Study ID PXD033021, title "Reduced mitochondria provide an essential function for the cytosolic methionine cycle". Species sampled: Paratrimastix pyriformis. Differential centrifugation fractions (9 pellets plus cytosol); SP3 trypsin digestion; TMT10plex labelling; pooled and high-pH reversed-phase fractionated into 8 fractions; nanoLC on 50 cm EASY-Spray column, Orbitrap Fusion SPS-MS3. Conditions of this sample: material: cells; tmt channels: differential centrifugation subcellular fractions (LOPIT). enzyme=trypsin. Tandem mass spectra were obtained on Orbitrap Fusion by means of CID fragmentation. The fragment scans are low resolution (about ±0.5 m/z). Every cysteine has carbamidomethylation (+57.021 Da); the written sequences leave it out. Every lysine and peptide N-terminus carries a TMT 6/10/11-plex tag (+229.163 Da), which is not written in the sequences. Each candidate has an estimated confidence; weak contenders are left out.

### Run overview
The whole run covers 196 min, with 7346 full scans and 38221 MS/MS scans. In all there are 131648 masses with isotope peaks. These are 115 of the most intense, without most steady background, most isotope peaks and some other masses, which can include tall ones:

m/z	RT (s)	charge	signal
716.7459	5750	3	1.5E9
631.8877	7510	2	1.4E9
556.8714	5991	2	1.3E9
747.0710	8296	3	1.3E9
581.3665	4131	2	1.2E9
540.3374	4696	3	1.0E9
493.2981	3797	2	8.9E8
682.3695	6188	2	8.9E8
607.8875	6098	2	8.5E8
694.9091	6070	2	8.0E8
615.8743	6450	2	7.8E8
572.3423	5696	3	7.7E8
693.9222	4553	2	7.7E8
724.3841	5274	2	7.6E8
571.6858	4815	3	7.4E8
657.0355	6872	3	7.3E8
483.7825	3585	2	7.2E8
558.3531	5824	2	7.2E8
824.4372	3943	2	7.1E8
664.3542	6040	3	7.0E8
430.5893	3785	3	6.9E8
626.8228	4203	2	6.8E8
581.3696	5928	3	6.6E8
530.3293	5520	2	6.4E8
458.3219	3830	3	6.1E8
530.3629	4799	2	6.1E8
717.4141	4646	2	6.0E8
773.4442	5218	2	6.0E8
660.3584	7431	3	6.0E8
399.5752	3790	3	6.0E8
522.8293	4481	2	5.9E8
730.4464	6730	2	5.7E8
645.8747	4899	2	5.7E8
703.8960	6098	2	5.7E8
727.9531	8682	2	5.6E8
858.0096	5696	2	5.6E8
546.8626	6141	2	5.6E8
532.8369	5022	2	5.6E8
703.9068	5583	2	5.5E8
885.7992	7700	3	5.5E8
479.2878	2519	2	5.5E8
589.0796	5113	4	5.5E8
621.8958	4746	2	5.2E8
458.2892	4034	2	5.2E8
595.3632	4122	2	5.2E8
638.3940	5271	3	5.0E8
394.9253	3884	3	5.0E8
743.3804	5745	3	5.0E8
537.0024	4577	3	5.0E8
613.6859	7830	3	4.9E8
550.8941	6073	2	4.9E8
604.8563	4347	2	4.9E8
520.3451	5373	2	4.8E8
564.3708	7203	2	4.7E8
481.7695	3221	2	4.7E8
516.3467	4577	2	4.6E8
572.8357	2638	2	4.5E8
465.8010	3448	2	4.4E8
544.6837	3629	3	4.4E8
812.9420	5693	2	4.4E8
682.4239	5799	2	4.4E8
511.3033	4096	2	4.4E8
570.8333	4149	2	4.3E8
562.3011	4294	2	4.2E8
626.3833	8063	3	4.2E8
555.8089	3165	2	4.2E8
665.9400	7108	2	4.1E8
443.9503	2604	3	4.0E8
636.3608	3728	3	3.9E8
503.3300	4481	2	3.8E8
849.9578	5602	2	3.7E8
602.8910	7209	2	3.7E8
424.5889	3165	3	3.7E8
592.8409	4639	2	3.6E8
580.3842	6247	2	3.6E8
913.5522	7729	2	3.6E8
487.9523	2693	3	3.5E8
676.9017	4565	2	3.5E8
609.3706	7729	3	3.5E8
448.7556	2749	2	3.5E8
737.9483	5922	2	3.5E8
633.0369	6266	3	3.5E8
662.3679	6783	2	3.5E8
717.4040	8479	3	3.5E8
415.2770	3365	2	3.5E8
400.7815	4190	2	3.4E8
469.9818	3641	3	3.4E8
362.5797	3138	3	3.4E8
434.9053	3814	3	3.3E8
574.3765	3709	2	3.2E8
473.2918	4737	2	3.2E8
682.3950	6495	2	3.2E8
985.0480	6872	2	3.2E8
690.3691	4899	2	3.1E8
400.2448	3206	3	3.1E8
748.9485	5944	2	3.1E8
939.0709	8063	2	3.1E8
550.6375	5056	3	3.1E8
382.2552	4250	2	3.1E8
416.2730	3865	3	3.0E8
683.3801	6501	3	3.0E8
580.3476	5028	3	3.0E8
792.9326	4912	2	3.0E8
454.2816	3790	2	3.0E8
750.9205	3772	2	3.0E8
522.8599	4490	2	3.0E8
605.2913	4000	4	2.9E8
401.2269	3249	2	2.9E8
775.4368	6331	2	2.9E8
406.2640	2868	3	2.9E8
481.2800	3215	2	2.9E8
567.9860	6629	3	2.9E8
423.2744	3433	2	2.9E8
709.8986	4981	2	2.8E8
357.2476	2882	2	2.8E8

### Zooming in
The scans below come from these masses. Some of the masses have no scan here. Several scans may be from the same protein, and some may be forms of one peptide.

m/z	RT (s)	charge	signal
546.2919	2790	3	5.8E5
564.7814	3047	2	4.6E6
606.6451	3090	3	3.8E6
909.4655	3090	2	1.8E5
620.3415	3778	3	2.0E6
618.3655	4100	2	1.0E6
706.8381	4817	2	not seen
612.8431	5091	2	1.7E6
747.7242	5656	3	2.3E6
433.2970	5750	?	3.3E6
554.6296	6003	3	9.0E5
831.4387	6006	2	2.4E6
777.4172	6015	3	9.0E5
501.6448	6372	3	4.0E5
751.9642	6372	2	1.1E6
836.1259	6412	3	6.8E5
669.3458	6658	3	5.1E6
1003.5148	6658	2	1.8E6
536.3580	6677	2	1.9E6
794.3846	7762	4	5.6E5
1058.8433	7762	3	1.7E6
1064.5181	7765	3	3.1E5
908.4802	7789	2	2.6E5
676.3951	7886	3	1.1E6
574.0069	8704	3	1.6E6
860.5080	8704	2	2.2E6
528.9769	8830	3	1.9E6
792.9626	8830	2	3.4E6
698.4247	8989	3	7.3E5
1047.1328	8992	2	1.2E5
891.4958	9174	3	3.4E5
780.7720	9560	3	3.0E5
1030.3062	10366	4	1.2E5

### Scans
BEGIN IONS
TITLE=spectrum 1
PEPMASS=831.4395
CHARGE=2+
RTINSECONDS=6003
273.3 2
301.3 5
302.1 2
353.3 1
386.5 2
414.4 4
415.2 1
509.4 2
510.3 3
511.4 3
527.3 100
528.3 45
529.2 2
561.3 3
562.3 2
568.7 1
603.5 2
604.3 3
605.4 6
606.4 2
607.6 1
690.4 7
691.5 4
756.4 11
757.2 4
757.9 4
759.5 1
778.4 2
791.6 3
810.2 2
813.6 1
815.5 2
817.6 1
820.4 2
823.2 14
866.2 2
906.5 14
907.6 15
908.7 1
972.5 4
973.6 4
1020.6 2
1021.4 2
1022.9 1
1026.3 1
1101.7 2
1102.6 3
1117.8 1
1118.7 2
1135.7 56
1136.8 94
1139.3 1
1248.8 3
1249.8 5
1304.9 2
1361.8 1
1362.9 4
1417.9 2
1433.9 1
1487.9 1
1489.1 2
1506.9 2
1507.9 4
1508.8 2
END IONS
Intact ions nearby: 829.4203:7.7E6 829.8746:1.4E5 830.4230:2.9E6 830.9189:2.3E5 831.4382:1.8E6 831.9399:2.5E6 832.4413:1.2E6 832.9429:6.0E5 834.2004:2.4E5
Explained peaks:
273.3  a1
301.3  b1
414.4  b2
415.2  b2 M+1
510.3  y5-NH3
527.3  y5
528.3  y5 M+1
561.3  b3
562.3  b3 M+1
690.4  b4
756.4  y7
757.2  y7 M+1
791.6  b5
906.5  b6
972.5  y9
1020.6  b7
1135.7  b8
Best hit: ALFETDNDPALAR (prob. 99%)

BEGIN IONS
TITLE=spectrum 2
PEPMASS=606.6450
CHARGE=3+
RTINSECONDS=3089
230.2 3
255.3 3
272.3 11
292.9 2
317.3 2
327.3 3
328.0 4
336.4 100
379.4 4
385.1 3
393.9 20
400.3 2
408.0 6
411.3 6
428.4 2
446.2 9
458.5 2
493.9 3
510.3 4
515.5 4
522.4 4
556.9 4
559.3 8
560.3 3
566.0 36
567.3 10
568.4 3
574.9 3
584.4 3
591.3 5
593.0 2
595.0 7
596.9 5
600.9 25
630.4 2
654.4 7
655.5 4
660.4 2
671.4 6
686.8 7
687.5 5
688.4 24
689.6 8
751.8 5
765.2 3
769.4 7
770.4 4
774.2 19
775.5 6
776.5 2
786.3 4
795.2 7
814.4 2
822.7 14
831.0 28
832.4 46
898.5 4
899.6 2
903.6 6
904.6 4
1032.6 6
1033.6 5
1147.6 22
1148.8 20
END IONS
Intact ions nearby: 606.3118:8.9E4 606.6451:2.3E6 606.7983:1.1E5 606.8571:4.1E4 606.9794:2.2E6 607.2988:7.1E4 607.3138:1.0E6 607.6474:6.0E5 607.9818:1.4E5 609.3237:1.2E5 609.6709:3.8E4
Explained peaks:
272.3  y2
317.3  b1
336.4  y6²⁺
393.9  y7²⁺
411.3  y3-NH3
428.4  y3
446.2  b2
493.9  y9²⁺
510.3  y4-NH3
522.4  y10²⁺
559.3  b3
560.3  b3 M+1
566.0  y11²⁺
567.3  y5-NH3
568.4  y5-NH3 M+1
584.4  y5
600.9  parent-H2O³⁺
630.4  y12²⁺
654.4  y6-NH3
655.5  y6-NH3 M+1
671.4  y6
688.4  b4
689.6  b4 M+1
769.4  y7-NH3
770.4  y7-NH3 M+1
774.2  b13²⁺
775.5  b5
776.5  b5 M+1
786.3  y7
822.7  b14²⁺
832.4  b6
898.5  y8-NH3
899.6  y8-NH3 M+1
903.6  b7
904.6  b7 M+1
1032.6  b8
1033.6  b8 M+1
1147.6  b9
1148.8  b9 M+1
Best hit: SELESGAEDSGVRPR (prob. 99%)

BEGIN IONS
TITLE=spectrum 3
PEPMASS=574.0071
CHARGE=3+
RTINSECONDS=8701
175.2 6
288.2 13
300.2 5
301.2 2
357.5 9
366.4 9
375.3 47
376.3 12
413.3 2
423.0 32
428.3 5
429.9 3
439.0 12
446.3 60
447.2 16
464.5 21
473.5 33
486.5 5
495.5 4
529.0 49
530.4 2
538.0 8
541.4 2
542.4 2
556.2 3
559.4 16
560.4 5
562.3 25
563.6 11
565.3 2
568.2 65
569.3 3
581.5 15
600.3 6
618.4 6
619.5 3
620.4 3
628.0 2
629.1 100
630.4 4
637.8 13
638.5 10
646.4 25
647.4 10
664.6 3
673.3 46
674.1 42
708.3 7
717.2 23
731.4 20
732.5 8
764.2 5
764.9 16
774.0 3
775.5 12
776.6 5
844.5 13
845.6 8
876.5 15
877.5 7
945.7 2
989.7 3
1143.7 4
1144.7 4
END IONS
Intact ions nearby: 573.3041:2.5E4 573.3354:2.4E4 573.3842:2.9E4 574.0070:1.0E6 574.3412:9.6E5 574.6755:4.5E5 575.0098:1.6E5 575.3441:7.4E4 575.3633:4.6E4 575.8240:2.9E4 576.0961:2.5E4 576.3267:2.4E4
Explained peaks:
175.2  y1
288.2  y2
366.4  b5²⁺
375.3  y3
376.3  y3 M+1
423.0  b6²⁺
428.3  y4-H2O
429.9  y8-H2O²⁺
439.0  y8²⁺
446.3  y4
447.2  y4 M+1
464.5  b7-H2O²⁺
473.5  b7²⁺
495.5  y9²⁺
529.0  b8-H2O²⁺
538.0  b8²⁺
559.4  y5
560.4  y5 M+1
568.2  parent-H2O³⁺
581.5  b9²⁺
600.3  b4-H2O
618.4  b4
619.5  b4 M+1
629.1  b10-H2O²⁺
637.8  b10²⁺
646.4  y6
647.4  y6 M+1
664.6  b11-H2O²⁺
673.3  b11²⁺
717.2  b12²⁺
731.4  b5
732.5  b5 M+1
764.9  b13-H2O²⁺ or b13-NH3²⁺
775.5  y7
776.6  y7 M+1
844.5  b6
845.6  b6 M+1
876.5  y8
877.5  y8 M+1
945.7  b7
1143.7  b9-H2O
Best hit: SVTTLLTESLASIR (prob. 99%)

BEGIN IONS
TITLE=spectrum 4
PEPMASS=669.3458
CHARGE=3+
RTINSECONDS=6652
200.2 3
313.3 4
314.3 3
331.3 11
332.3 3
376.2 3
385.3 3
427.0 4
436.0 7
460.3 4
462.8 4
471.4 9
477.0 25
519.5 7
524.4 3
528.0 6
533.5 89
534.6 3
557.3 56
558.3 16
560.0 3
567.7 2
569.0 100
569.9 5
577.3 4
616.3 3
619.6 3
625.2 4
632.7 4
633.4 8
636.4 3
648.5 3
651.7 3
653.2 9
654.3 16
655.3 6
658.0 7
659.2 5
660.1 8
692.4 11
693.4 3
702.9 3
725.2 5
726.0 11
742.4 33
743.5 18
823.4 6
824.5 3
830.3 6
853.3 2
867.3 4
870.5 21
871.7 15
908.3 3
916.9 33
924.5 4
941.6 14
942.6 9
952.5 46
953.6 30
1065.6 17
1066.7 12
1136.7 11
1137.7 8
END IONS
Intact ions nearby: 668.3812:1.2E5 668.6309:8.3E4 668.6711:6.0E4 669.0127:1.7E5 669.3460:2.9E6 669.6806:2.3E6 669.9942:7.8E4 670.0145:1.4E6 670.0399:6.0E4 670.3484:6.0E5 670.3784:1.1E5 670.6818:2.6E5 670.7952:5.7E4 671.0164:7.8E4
Explained peaks:
313.3  y3-H2O
331.3  y3
436.0  y8²⁺
460.3  y4
471.4  y9²⁺
477.0  b6²⁺
528.0  y10²⁺
533.5  b7²⁺
557.3  y5
558.3  y5 M+1
569.0  b8²⁺
654.3  y6-NH3
655.3  y6-NH3 M+1
658.0  y12²⁺
692.4  b4
693.4  b4 M+1
742.4  y7
743.5  y7 M+1
823.4  b5
824.5  b5 M+1
870.5  y8
916.9  b15²⁺
941.6  y9
942.6  y9 M+1
952.5  b6
953.6  b6 M+1
1065.6  b7
1066.7  b7 M+1
1136.7  b8
1137.7  b8 M+1
Best hit: AYIDMEIAQANPEGVR (prob. 99%)

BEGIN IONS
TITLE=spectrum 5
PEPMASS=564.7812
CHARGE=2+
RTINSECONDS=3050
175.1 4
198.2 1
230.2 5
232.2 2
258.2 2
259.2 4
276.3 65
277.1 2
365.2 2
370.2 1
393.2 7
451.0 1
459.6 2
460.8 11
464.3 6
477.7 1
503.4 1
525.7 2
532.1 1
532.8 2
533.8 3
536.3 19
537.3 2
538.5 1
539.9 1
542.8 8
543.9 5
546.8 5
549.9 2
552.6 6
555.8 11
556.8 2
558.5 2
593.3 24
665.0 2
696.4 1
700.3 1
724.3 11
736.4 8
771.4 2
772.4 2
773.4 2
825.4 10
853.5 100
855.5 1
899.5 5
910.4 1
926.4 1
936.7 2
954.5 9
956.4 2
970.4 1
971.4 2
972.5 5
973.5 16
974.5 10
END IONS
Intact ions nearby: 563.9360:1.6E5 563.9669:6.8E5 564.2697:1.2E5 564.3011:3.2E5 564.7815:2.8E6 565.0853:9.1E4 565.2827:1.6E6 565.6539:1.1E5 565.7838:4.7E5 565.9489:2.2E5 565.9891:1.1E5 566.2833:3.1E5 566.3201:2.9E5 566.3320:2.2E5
Explained peaks:
175.1  y1
259.2  y2-NH3
276.3  y2
393.2  b1
464.3  b2
536.3  y4
537.3  y4 M+1
555.8  parent-H2O²⁺
593.3  b3
724.3  b4
736.4  y6
825.4  a5
853.5  b5
954.5  b6
Best hit: YAEMETR (prob. 99%)

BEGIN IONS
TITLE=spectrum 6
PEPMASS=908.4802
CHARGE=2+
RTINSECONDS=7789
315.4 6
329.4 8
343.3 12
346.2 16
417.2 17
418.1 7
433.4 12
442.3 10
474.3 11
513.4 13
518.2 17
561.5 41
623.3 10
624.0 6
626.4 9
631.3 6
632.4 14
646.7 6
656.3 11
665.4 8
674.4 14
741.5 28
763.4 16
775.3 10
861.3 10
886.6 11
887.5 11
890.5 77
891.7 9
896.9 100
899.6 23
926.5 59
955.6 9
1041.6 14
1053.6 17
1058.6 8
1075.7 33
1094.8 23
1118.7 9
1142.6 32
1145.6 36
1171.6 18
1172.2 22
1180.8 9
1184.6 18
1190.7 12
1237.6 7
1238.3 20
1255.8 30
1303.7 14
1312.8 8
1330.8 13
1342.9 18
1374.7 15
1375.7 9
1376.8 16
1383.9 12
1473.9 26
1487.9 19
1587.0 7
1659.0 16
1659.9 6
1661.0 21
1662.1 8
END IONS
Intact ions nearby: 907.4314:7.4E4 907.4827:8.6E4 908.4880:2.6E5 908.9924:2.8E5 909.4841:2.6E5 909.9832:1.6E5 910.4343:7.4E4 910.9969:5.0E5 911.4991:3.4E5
Explained peaks:
329.4  b1
442.3  b2
513.4  b3
518.2  y4-NH3
626.4  b4
741.5  b5
861.3  y6
899.6  parent-H2O²⁺
955.6  b7
1058.6  y8-NH3
1075.7  y8
1118.7  b8
1190.7  y9
1303.7  y10
1374.7  y11
1375.7  y11 M+1
1487.9  y12
Best hit: VLALDTLYYCAER (prob. 99%)

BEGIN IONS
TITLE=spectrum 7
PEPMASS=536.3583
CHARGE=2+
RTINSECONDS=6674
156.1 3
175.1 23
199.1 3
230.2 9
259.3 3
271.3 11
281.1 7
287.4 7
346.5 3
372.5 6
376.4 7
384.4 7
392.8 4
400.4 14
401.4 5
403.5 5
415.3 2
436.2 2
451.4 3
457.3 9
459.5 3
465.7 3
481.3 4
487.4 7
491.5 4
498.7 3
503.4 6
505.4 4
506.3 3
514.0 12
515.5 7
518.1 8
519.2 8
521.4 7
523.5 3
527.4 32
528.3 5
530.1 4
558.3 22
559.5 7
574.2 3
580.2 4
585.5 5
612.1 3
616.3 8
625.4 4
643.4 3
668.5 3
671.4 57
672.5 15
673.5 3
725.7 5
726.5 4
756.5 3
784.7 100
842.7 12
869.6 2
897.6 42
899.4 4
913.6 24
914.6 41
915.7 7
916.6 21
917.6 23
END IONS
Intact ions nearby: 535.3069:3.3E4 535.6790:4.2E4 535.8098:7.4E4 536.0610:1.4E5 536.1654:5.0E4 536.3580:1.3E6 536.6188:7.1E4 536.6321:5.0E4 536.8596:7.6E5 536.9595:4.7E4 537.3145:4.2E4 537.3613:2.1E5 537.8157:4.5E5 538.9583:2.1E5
Explained peaks:
175.1  y1
259.3  a1
271.3  y2-NH3
287.4  b1
400.4  b2
487.4  b3
527.4  parent-H2O²⁺
558.3  b4
585.5  y5
671.4  b5
784.7  b6
897.6  b7
Best hit: GLSALLLR (prob. 99%)

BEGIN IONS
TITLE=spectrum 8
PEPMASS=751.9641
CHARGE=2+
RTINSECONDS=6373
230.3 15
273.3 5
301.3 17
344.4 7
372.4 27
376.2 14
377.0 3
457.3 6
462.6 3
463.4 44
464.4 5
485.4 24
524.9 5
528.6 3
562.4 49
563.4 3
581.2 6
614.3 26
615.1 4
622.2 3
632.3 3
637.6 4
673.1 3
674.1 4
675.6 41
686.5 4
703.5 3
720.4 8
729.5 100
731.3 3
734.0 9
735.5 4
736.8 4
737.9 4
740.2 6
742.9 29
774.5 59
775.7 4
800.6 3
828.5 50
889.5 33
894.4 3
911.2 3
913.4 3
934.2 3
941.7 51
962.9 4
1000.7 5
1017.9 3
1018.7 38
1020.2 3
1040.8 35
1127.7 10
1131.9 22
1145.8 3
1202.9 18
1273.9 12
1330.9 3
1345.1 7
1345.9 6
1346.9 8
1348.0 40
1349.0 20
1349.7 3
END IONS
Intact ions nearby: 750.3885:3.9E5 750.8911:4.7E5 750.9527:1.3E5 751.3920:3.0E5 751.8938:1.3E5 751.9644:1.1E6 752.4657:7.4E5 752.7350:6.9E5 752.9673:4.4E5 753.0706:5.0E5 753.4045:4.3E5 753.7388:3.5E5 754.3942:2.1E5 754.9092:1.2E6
Explained peaks:
273.3  a1
301.3  b1
344.4  a2
372.4  b2
376.2  y1
457.3  a3
463.4  y2
464.4  y2 M+1
485.4  b3
562.4  y3
563.4  y3 M+1
614.3  b4
675.6  y4
729.5  b5
742.9  parent-H2O²⁺
774.5  y5
775.7  y5 M+1
800.6  a6
828.5  b6
889.5  y6
941.7  b7
1000.7  y7-H2O
1018.7  y7
1040.8  b8
1127.7  b9
1131.9  y8
1202.9  y9
Best hit: AAIEDVIVSK (prob. 99%)

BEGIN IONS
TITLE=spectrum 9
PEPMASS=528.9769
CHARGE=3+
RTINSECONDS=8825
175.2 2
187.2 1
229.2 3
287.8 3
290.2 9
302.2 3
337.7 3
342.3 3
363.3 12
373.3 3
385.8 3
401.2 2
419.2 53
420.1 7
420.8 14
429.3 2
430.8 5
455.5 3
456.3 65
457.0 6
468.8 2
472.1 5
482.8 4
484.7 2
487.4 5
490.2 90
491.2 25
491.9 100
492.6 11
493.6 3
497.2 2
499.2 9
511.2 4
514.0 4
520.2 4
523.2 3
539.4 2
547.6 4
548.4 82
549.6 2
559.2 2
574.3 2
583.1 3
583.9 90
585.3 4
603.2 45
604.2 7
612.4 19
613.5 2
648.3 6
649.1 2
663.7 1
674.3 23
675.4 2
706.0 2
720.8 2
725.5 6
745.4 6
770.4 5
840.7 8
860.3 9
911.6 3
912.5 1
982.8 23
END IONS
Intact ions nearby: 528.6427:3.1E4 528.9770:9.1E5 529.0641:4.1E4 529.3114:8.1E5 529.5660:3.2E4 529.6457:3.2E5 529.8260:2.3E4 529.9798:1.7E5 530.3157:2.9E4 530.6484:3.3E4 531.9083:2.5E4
Explained peaks:
175.2  y1
290.2  y2
302.2  y5²⁺
337.7  y6²⁺
363.3  b5²⁺
373.3  y7²⁺
419.2  y3
420.1  y3 M+1
420.8  b6²⁺
430.8  y8²⁺
456.3  b7²⁺
472.1  y4-H2O
482.8  b8-H2O²⁺
487.4  y9²⁺
490.2  y4
491.2  y4 M+1
491.9  b8²⁺
539.4  b9-H2O²⁺
548.4  b9²⁺
583.9  b10²⁺
585.3  y5-H2O
603.2  y5
604.2  y5 M+1
612.4  b4
613.5  b4 M+1
674.3  y6
675.4  y6 M+1
725.5  b5
745.4  y7
840.7  b6
860.3  y8
911.6  b7
912.5  b7 M+1
Best hit: LGVLIDAALAEDR (prob. 99%)

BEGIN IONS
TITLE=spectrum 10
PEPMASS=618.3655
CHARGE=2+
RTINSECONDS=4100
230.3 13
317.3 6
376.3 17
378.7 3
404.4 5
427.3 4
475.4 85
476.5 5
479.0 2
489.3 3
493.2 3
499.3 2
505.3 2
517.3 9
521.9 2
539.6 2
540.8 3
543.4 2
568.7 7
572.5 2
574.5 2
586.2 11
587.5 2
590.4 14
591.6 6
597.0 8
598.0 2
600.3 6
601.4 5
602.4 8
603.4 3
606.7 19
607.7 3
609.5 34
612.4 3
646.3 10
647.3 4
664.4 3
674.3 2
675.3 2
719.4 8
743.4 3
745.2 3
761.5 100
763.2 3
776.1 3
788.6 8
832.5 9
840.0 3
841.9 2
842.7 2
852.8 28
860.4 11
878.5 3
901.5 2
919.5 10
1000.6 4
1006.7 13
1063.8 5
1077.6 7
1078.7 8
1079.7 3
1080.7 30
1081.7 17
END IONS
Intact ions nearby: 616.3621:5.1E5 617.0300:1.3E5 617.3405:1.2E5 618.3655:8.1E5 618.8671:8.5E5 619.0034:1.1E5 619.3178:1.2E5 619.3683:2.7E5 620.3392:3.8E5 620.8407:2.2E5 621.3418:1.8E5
Explained peaks:
317.3  b1
376.3  y1
404.4  b2
475.4  y2
476.5  y2 M+1
489.3  a3
499.3  b3-H2O
517.3  b3
590.4  y3
609.5  parent-H2O²⁺
646.3  b4
647.3  b4 M+1
719.4  y4
743.4  b5-H2O
761.5  b5
832.5  y5
860.4  b6
901.5  y6-H2O
919.5  y6
Best hit: SSLEDVK (prob. 99%)

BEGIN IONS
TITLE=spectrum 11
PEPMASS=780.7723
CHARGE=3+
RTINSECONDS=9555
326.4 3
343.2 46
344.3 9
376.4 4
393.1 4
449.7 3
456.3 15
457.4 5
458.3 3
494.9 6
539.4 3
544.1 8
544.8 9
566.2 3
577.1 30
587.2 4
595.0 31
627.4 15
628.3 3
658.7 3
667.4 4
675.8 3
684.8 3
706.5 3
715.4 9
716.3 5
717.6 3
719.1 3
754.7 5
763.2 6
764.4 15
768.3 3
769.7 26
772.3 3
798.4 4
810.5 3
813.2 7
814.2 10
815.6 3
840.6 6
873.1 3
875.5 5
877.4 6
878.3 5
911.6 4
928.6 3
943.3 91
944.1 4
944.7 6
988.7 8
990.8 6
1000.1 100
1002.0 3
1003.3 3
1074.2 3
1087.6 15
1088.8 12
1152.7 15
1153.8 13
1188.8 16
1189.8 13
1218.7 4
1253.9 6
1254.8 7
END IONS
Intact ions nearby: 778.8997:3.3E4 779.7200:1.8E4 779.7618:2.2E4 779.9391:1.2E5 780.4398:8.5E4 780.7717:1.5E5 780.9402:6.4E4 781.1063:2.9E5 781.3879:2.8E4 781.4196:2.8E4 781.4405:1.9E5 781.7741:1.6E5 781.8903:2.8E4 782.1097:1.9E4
Explained peaks:
343.2  y3 or b1
456.3  y4
457.4  y4 M+1
577.1  y10²⁺
595.0  b9²⁺
627.4  y11²⁺
715.4  y6 or b5
764.4  b12²⁺
875.5  b6
943.3  b15²⁺
1087.6  b8
1088.8  b8 M+1
1152.7  y10
1153.8  y10 M+1
1188.8  b9
1189.8  b9 M+1
1253.9  y11
Best hit: LDLSGCLVTPQLVQMLPAR (prob. 99%)

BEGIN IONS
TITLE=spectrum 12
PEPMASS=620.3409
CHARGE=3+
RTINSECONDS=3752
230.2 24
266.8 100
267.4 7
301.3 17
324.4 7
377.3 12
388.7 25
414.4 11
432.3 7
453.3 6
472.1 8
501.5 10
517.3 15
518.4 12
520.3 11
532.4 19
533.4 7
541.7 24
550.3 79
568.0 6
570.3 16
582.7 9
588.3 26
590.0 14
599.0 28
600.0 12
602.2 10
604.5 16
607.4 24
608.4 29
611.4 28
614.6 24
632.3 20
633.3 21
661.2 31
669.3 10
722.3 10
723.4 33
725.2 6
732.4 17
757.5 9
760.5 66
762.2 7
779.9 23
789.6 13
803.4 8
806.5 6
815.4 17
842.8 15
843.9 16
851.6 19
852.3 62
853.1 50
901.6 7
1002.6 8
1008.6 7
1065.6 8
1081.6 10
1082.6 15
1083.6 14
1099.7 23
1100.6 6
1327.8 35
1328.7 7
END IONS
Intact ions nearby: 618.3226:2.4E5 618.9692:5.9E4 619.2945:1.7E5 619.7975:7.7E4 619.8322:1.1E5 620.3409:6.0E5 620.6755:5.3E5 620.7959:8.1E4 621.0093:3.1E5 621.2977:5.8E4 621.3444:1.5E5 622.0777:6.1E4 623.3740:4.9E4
Explained peaks:
266.8  y2²⁺
301.3  b1
324.4  y3²⁺
414.4  b2
453.3  y5²⁺
532.4  y2
550.3  y7²⁺
614.6  parent-H2O³⁺
661.2  b4
723.4  y10²⁺
760.5  b5
779.9  y11²⁺
1002.6  y6
1065.6  b8-H2O
1081.6  y7-H2O
1082.6  y7-NH3
1099.7  y7
1100.6  y7 M+1
1327.8  b10
1328.7  b10 M+1
Best hit: AISCVPPEEDKR (prob. 99%)

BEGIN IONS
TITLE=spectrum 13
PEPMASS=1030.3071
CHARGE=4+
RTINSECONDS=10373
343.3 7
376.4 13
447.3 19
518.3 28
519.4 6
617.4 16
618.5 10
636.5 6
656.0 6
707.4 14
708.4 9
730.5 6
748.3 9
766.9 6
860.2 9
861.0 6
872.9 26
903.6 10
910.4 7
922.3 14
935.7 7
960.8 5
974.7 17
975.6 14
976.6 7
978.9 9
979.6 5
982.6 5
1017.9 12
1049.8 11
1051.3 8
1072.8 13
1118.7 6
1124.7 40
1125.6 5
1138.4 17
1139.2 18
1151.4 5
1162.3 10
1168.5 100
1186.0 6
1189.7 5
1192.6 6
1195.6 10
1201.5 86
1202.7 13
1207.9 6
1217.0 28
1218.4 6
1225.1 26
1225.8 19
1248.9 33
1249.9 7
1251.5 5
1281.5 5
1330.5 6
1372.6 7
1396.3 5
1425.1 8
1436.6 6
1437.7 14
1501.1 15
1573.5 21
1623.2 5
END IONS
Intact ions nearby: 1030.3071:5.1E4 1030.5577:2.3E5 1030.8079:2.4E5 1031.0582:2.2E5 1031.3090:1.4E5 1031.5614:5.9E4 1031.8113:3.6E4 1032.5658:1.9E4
Explained peaks:
343.3  b1
376.4  y1
447.3  y2
518.3  y3
617.4  y4
636.5  b4
707.4  b5
748.3  y5
766.9  y11²⁺
860.2  y13²⁺
903.6  b7
910.4  y14²⁺
922.3  b17²⁺
974.7  b8
978.9  b18²⁺ or y25³⁺
1072.8  y28³⁺
1138.4  y18²⁺ or y30³⁺
1217.0  y20²⁺
1330.5  y22²⁺
Best hit: LPPVAPVAPISGMVQGVIEDVTGEREQDQQMVAAK (prob. 99%)

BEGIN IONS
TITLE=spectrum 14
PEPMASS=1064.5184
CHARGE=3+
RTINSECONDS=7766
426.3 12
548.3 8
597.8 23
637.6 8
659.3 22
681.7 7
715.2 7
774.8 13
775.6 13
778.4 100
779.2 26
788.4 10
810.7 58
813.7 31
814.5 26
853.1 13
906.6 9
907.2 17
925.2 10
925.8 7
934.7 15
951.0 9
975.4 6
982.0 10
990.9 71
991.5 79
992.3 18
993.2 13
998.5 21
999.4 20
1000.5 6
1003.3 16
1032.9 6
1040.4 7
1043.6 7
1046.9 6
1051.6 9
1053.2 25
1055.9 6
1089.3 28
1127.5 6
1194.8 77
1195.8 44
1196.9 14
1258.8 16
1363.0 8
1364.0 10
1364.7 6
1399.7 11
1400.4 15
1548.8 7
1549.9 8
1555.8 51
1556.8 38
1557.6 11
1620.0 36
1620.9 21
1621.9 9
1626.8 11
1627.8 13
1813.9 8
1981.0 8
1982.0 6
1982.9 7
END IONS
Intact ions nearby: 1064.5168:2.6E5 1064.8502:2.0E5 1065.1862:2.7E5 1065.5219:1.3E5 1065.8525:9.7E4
Explained peaks:
637.6  y5
778.4  y14²⁺
813.7  y15²⁺
907.2  y16²⁺
975.4  b18²⁺
982.0  y18-H2O²⁺
990.9  y18²⁺
1040.4  y19²⁺
1089.3  y20²⁺
1258.8  y25²⁺
1555.8  y14
1556.8  y14 M+1
1626.8  y15
1627.8  y15 M+1
1981.0  y18
1982.0  y18 M+1
Best hit: M(ox)VAQPGGGAPVPAWAPGCATCSGQLFSDR picked at isotope +1 (prob. 40%); else MVAQPGGGAPVPAW(ox)APGCATCSGQLFSDR picked at isotope +1 (prob. 10%); else MVAQPGGGAPVPAWAP(ox)GCATCSGQLFSDR picked at isotope +1 (prob. 10%)

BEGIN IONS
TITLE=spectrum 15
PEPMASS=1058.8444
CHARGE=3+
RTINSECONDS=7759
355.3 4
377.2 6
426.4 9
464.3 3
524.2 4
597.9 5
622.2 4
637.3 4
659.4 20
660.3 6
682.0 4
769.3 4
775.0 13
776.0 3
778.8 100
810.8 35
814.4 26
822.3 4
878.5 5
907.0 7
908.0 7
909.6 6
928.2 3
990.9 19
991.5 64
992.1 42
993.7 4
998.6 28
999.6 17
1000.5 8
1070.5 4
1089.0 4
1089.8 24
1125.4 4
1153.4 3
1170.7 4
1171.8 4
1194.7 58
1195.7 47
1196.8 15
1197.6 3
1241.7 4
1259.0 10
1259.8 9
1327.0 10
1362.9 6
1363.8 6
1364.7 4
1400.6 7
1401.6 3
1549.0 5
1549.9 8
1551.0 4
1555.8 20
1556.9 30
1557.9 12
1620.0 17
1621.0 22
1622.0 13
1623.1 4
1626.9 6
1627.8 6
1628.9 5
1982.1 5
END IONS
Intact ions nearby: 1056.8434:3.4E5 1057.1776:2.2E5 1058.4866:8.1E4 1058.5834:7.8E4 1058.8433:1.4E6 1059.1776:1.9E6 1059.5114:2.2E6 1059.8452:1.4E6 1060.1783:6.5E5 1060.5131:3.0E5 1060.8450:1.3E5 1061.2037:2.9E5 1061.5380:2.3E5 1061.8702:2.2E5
Explained peaks:
377.2  y3
524.2  y4
637.3  y5
659.4  b4
660.3  b4 M+1
775.0  b14²⁺
778.8  y14²⁺
810.8  b15²⁺
822.3  y7
878.5  b17-H2O²⁺
907.0  y16²⁺
990.9  y18²⁺
998.6  b9
999.6  b9 M+1
1089.0  y20²⁺
1170.7  y10
1194.7  b11
1195.7  b11 M+1
1241.7  y11
1259.0  y25²⁺
1362.9  b13
1363.8  b13 M+1
1549.0  b14
1555.8  y14
1620.0  b15
1626.9  y15
1627.8  y15 M+1
Best hit: MVAQPGGGAPVPAWAPGCATCSGQLFSDR (prob. 99%)

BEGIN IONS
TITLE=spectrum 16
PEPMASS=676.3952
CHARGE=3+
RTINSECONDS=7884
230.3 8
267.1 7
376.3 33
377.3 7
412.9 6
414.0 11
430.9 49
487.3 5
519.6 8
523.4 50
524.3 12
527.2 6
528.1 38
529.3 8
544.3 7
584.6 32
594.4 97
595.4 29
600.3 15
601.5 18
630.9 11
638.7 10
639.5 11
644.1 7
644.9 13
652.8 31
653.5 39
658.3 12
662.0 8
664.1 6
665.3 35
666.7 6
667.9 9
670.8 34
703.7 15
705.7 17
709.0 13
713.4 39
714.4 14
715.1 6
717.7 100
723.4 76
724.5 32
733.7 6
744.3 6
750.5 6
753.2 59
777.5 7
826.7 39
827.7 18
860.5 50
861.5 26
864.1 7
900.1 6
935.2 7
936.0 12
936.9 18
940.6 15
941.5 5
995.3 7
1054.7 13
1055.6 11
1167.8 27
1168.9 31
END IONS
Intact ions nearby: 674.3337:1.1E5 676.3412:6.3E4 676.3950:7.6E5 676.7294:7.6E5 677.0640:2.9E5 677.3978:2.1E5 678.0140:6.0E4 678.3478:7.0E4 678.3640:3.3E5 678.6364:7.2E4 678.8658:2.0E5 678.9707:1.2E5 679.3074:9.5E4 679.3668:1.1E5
Explained peaks:
376.3  y1
377.3  y1 M+1
430.9  y5²⁺
487.3  y6²⁺
523.4  y2
524.3  y2 M+1
528.1  b8²⁺
544.3  y7²⁺
584.6  b9²⁺
594.4  y3
595.4  y3 M+1
600.3  b4
601.5  y8²⁺
652.8  b10²⁺
658.3  y9²⁺
713.4  b5
717.7  b11²⁺
723.4  y4
724.5  y4 M+1
753.2  b12²⁺
826.7  b13²⁺
860.5  y5
861.5  y5 M+1
864.1  y13²⁺
940.6  b7
941.5  b7 M+1
1054.7  b8
1055.6  b8 M+1
1167.8  b9
Best hit: AVEAIINNLHEAFK (prob. 99%)

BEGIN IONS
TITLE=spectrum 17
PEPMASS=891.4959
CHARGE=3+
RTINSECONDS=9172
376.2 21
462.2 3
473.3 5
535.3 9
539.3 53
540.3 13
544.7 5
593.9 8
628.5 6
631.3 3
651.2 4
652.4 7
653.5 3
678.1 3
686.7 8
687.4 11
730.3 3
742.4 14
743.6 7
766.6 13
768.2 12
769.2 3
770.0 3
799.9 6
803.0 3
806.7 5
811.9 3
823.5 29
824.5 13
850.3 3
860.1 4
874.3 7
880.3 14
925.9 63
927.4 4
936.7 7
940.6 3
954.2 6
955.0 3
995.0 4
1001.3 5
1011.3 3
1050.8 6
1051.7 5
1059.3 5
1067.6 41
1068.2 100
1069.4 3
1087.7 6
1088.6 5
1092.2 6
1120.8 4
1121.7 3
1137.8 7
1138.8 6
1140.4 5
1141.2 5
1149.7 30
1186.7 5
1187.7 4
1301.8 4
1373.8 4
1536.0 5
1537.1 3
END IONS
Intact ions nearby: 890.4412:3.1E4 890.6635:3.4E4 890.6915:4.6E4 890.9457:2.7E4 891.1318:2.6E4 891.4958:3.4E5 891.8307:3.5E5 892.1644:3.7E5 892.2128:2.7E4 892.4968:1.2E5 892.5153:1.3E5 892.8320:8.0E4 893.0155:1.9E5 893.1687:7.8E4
Explained peaks:
376.2  y1
539.3  y2
540.3  y2 M+1
628.5  b4
652.4  y3
653.5  y3 M+1
742.4  b5
743.6  b5 M+1
766.6  y4
768.2  b12²⁺
811.9  b13²⁺
823.5  y5
824.5  y5 M+1
925.9  b15²⁺
936.7  y6
940.6  b7
954.2  b16²⁺
1011.3  b17²⁺
1067.6  b18²⁺
1087.7  b8
1088.6  b8 M+1
1137.8  y8
1138.8  y8 M+1
1301.8  b10
Best hit: ALTLNPTFVDAYSNLGNIYK (prob. 99%)

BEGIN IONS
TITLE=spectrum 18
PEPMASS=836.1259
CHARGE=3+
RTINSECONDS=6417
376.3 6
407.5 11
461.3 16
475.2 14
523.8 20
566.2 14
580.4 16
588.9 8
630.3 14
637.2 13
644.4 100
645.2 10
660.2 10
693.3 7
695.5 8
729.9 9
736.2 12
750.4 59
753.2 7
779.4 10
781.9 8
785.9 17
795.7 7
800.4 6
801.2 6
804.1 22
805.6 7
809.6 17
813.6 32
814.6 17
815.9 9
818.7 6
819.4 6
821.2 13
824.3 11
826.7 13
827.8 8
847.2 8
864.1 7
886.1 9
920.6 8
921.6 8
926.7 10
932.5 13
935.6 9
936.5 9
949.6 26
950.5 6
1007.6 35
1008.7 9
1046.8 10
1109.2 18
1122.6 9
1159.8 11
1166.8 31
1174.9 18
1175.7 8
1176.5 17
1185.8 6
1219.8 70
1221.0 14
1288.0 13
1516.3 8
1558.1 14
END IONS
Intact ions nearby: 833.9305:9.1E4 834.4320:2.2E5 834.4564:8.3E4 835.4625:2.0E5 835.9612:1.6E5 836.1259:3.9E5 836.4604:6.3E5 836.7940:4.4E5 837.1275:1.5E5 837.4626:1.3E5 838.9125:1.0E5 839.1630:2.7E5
Explained peaks:
566.2  y4
580.4  b9²⁺
637.2  y5
644.4  b10²⁺
693.3  b11²⁺
736.2  y6 or y20³⁺
750.4  b12²⁺
779.4  y14²⁺
785.9  b13²⁺
819.4  y7-H2O
826.7  b14-H2O²⁺
886.1  b15²⁺
920.6  y17²⁺
926.7  b16-H2O²⁺
935.6  b16²⁺
936.5  y8
949.6  b7
950.5  b7 M+1
1007.6  y9
1008.7  y9 M+1
1046.8  b8
1109.2  b19²⁺
1122.6  y10
1159.8  b9
1166.8  b20²⁺
1219.8  y11
1288.0  b10
Best hit: AIRPNPAPIQPDAVTVAFEDR (prob. 99%)

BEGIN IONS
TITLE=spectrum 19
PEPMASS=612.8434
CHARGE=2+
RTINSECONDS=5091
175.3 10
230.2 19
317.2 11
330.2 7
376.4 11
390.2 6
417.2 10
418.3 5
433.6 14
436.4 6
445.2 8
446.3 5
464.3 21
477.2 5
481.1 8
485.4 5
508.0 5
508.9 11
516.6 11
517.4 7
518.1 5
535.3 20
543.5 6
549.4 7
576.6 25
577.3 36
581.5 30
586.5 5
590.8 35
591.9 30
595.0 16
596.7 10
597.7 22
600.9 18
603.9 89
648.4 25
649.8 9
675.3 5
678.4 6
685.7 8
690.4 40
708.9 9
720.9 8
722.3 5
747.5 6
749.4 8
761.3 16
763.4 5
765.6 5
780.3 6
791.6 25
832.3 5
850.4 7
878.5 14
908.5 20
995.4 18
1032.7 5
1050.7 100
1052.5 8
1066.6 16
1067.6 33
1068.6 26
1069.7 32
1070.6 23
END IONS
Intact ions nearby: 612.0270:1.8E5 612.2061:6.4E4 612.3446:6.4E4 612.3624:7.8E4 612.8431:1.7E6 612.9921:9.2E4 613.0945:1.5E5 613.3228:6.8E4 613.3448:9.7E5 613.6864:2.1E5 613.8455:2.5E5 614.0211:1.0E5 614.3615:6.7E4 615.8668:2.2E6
Explained peaks:
175.3  y1
317.2  b1
330.2  y3-NH3
417.2  y4-NH3
436.4  a2
464.3  b2
517.4  y5-H2O
535.3  y5
549.4  a3
577.3  b3
603.9  parent-H2O²⁺
648.4  y6
690.4  b4
761.3  y7
763.4  a5
791.6  b5
878.5  b6
908.5  y8
1050.7  b8
Best hit: SFILTSGDR (prob. 99%)

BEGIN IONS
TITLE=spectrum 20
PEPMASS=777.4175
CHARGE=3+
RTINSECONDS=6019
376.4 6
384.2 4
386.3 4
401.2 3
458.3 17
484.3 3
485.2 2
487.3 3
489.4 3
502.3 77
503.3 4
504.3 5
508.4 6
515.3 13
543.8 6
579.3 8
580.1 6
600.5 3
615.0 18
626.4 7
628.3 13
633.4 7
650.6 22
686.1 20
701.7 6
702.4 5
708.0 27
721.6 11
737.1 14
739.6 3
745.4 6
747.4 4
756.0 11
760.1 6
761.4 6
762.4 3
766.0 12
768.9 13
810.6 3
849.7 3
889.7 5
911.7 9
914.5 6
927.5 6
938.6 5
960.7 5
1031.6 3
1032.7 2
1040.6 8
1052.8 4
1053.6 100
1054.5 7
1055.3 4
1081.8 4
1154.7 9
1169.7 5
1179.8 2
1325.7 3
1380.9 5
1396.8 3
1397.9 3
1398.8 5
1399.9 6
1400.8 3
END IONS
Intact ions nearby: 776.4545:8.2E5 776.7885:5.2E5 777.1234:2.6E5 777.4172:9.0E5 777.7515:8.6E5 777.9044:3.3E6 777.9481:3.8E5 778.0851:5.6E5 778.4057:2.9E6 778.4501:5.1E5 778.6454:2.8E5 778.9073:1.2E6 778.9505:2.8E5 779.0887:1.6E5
Explained peaks:
376.4  y1
487.3  y2-NH3
504.3  y2
543.8  b10²⁺
579.3  b11²⁺
615.0  b12²⁺
633.4  y3
650.6  b13²⁺
686.1  b14²⁺
721.6  b15²⁺
761.4  y4
762.4  y4 M+1
889.7  y5
960.7  y6
1031.6  y7
Best hit: EAEAAATAAAAAAAAQQEQK (prob. 90%)

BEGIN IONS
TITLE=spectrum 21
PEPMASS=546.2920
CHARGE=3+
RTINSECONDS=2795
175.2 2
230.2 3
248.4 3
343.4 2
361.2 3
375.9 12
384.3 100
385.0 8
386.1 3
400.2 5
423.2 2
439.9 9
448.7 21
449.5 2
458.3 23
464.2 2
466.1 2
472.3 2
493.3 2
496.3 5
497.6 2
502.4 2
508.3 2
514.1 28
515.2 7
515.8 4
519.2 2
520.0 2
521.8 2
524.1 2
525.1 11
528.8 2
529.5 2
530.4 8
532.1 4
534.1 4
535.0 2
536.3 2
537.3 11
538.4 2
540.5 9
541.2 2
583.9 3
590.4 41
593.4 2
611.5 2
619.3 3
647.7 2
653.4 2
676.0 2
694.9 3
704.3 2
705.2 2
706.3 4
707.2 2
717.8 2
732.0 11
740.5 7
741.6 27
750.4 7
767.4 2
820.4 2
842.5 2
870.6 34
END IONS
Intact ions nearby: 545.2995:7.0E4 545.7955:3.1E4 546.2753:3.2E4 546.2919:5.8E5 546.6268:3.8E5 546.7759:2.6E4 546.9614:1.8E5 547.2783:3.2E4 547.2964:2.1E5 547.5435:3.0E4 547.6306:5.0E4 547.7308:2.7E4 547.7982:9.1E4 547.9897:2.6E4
Explained peaks:
175.2  y1
343.4  b1
375.9  y7-NH3²⁺
384.3  y7²⁺
400.2  y3
439.9  y8-H2O²⁺
448.7  y8²⁺
458.3  b2
540.5  parent-H2O³⁺
590.4  y11²⁺
619.3  b10²⁺
732.0  b12²⁺
741.6  b5
767.4  y7
870.6  b6
Best hit: LDGPEEPGGRPQR (prob. 95%)

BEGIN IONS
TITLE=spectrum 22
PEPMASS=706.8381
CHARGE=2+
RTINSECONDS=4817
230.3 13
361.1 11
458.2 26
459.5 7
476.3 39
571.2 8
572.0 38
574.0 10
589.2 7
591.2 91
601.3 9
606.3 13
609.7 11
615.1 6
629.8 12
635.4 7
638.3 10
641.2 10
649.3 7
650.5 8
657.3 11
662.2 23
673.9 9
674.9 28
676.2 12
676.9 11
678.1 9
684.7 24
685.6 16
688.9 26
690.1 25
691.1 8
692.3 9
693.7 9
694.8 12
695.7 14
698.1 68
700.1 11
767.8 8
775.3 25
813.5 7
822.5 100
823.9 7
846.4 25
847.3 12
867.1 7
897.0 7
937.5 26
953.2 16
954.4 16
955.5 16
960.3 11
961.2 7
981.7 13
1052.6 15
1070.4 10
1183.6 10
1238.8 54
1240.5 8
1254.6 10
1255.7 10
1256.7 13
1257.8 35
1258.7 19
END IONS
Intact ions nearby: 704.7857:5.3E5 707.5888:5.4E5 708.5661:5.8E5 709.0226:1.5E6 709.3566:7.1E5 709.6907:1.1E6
Explained peaks:
361.1  b1
458.2  b2-H2O
476.3  b2
591.2  b3
638.3  y5
662.2  b4
698.1  parent-H2O²⁺
775.3  b5
822.5  y7
846.4  b6
847.3  b6 M+1
937.5  y8
960.3  b7
961.2  b7 M+1
1052.6  y9
1238.8  b9
Best hit: MDDAIANYDR (prob. 99%)

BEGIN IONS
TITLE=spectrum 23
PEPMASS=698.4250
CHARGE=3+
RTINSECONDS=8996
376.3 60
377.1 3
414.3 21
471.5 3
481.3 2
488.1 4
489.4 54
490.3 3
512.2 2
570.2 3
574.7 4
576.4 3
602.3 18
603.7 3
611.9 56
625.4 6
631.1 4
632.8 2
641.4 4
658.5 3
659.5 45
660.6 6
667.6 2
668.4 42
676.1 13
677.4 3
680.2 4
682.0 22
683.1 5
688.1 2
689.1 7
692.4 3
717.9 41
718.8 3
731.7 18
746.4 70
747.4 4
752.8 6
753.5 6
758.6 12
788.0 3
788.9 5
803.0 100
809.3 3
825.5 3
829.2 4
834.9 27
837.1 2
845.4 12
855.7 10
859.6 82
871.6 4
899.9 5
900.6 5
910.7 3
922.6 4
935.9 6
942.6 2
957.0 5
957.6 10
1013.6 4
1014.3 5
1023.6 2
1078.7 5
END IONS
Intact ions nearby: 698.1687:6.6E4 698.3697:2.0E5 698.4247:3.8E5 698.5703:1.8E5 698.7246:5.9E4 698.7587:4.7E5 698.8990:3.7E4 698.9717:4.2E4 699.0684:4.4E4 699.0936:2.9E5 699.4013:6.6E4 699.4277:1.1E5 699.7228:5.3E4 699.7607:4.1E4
Explained peaks:
376.3  y1
377.1  y1 M+1
414.3  b2
489.4  y2
490.3  y2 M+1
602.3  y3
611.9  b10²⁺
641.4  y4-H2O
659.5  y4
660.6  y4 M+1
668.4  b11²⁺
677.4  b5-H2O
717.9  b12²⁺
746.4  b13²⁺
758.6  y5
803.0  b14²⁺
855.7  b6
859.6  b15²⁺
871.6  y6
942.6  y7
1023.6  b8
Best hit: LAPPSCPAQALVGLLK (prob. 99%)

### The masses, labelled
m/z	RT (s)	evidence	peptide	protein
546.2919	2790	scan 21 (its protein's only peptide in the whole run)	LDGPEEPGGRPQR	Uncharacterized protein (A0ABQ8UJQ8) (rests on one peptide)
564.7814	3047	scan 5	YAEMETR	Uncharacterized protein (A0ABQ8U3E5)
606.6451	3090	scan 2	SELESGAEDSGVRPR	PAS domain S-box protein (A0ABQ8UHE1)
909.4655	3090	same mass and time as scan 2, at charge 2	SELESGAEDSGVRPR	PAS domain S-box protein (A0ABQ8UHE1)
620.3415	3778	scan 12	AISCVPPEEDKR	Uncharacterized protein (A0ABQ8U3E5)
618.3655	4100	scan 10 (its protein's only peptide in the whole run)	SSLEDVK	Zinc finger matrin-type protein 2 (A0ABQ8URH4) (rests on one peptide)
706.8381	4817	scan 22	MDDAIANYDR	protein O-GlcNAc transferase (A0ABQ8UQ94)
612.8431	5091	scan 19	SFILTSGDR	Uncharacterized protein (A0ABQ8UTI0)
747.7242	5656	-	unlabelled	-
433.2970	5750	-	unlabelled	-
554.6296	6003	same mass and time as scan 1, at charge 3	ALFETDNDPALAR	Uncharacterized protein (A0ABQ8U3E5)
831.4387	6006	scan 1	ALFETDNDPALAR	Uncharacterized protein (A0ABQ8U3E5)
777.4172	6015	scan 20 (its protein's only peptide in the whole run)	EAEAAATAAAAAAAAQQEQK	Kinesin motor domain-containing protein (A0ABQ8UP61) (rests on one peptide)
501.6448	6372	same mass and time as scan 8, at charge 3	AAIEDVIVSK	Uncharacterized protein (A0ABQ8U3E5)
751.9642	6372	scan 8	AAIEDVIVSK	Uncharacterized protein (A0ABQ8U3E5)
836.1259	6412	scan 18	AIRPNPAPIQPDAVTVAFEDR	RNA exonuclease 4 (A0ABQ8UWB7)
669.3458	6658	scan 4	AYIDMEIAQANPEGVR	Uncharacterized protein (A0ABQ8U3E5)
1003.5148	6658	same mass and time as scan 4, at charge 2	AYIDMEIAQANPEGVR	Uncharacterized protein (A0ABQ8U3E5)
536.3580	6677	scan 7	GLSALLLR	PAS domain S-box protein (A0ABQ8UHE1)
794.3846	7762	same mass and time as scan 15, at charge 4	MVAQPGGGAPVPAWAPGCATCSGQLFSDR	PAS domain S-box protein (A0ABQ8UHE1)
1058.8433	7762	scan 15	MVAQPGGGAPVPAWAPGCATCSGQLFSDR	PAS domain S-box protein (A0ABQ8UHE1)
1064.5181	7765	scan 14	M(ox)VAQPGGGAPVPAWAPGCATCSGQLFSDR picked at isotope +1 (only a guess)	PAS domain S-box protein (A0ABQ8UHE1), if the peptide is right
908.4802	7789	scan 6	VLALDTLYYCAER	RNA exonuclease 4 (A0ABQ8UWB7)
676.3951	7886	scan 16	AVEAIINNLHEAFK	Uncharacterized protein (A0ABQ8UTI0)
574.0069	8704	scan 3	SVTTLLTESLASIR	PAS domain S-box protein (A0ABQ8UHE1)
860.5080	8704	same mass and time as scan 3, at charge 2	SVTTLLTESLASIR	PAS domain S-box protein (A0ABQ8UHE1)
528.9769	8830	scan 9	LGVLIDAALAEDR	PAS domain S-box protein (A0ABQ8UHE1)
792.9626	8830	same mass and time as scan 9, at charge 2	LGVLIDAALAEDR	PAS domain S-box protein (A0ABQ8UHE1)
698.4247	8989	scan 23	LAPPSCPAQALVGLLK	Vacuolar protein 8 (A0ABQ8U601)
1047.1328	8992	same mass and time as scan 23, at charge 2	LAPPSCPAQALVGLLK	Vacuolar protein 8 (A0ABQ8U601)
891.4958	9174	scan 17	ALTLNPTFVDAYSNLGNIYK	protein O-GlcNAc transferase (A0ABQ8UQ94)
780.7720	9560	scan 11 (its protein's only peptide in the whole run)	LDLSGCLVTPQLVQMLPAR	F-box domain-containing protein (A0ABQ8UKY1) (rests on one peptide)
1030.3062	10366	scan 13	LPPVAPVAPISGMVQGVIEDVTGEREQDQQMVAAK	PAS domain S-box protein (A0ABQ8UHE1)

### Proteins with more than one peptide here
- Scans 1, 4, 5, 8 and 12: 5 peptides of Uncharacterized protein (PAPYR_11591, A0ABQ8U3E5). These scans cover residues 113-119, 292-301, 342-353, 507-522 and 542-554 of its 692 residues.
- Scans 2, 3, 7, 9, 13 and 15: 6 peptides of PAS domain S-box protein (PAPYR_6182, A0ABQ8UHE1). These scans cover residues 735-747, 867-901, 931-938, 985-998, 1021-1049 and 1583-1597 of its 1732 residues. Scan 14 may belong here too.
- Scans 6 and 18: 2 peptides of RNA exonuclease 4 (PAPYR_84, A0ABQ8UWB7). These scans cover residues 730-750 and 891-903 of its 1278 residues.
- Scans 16 and 19: 2 peptides of Uncharacterized protein (PAPYR_1090, A0ABQ8UTI0). These scans cover residues 11-19 and 62-75 of its 323 residues.
- Scans 17 and 22: 2 peptides of protein O-GlcNAc transferase (PAPYR_5414, A0ABQ8UQ94). These scans cover residues 99-118 and 123-132 of its 915 residues.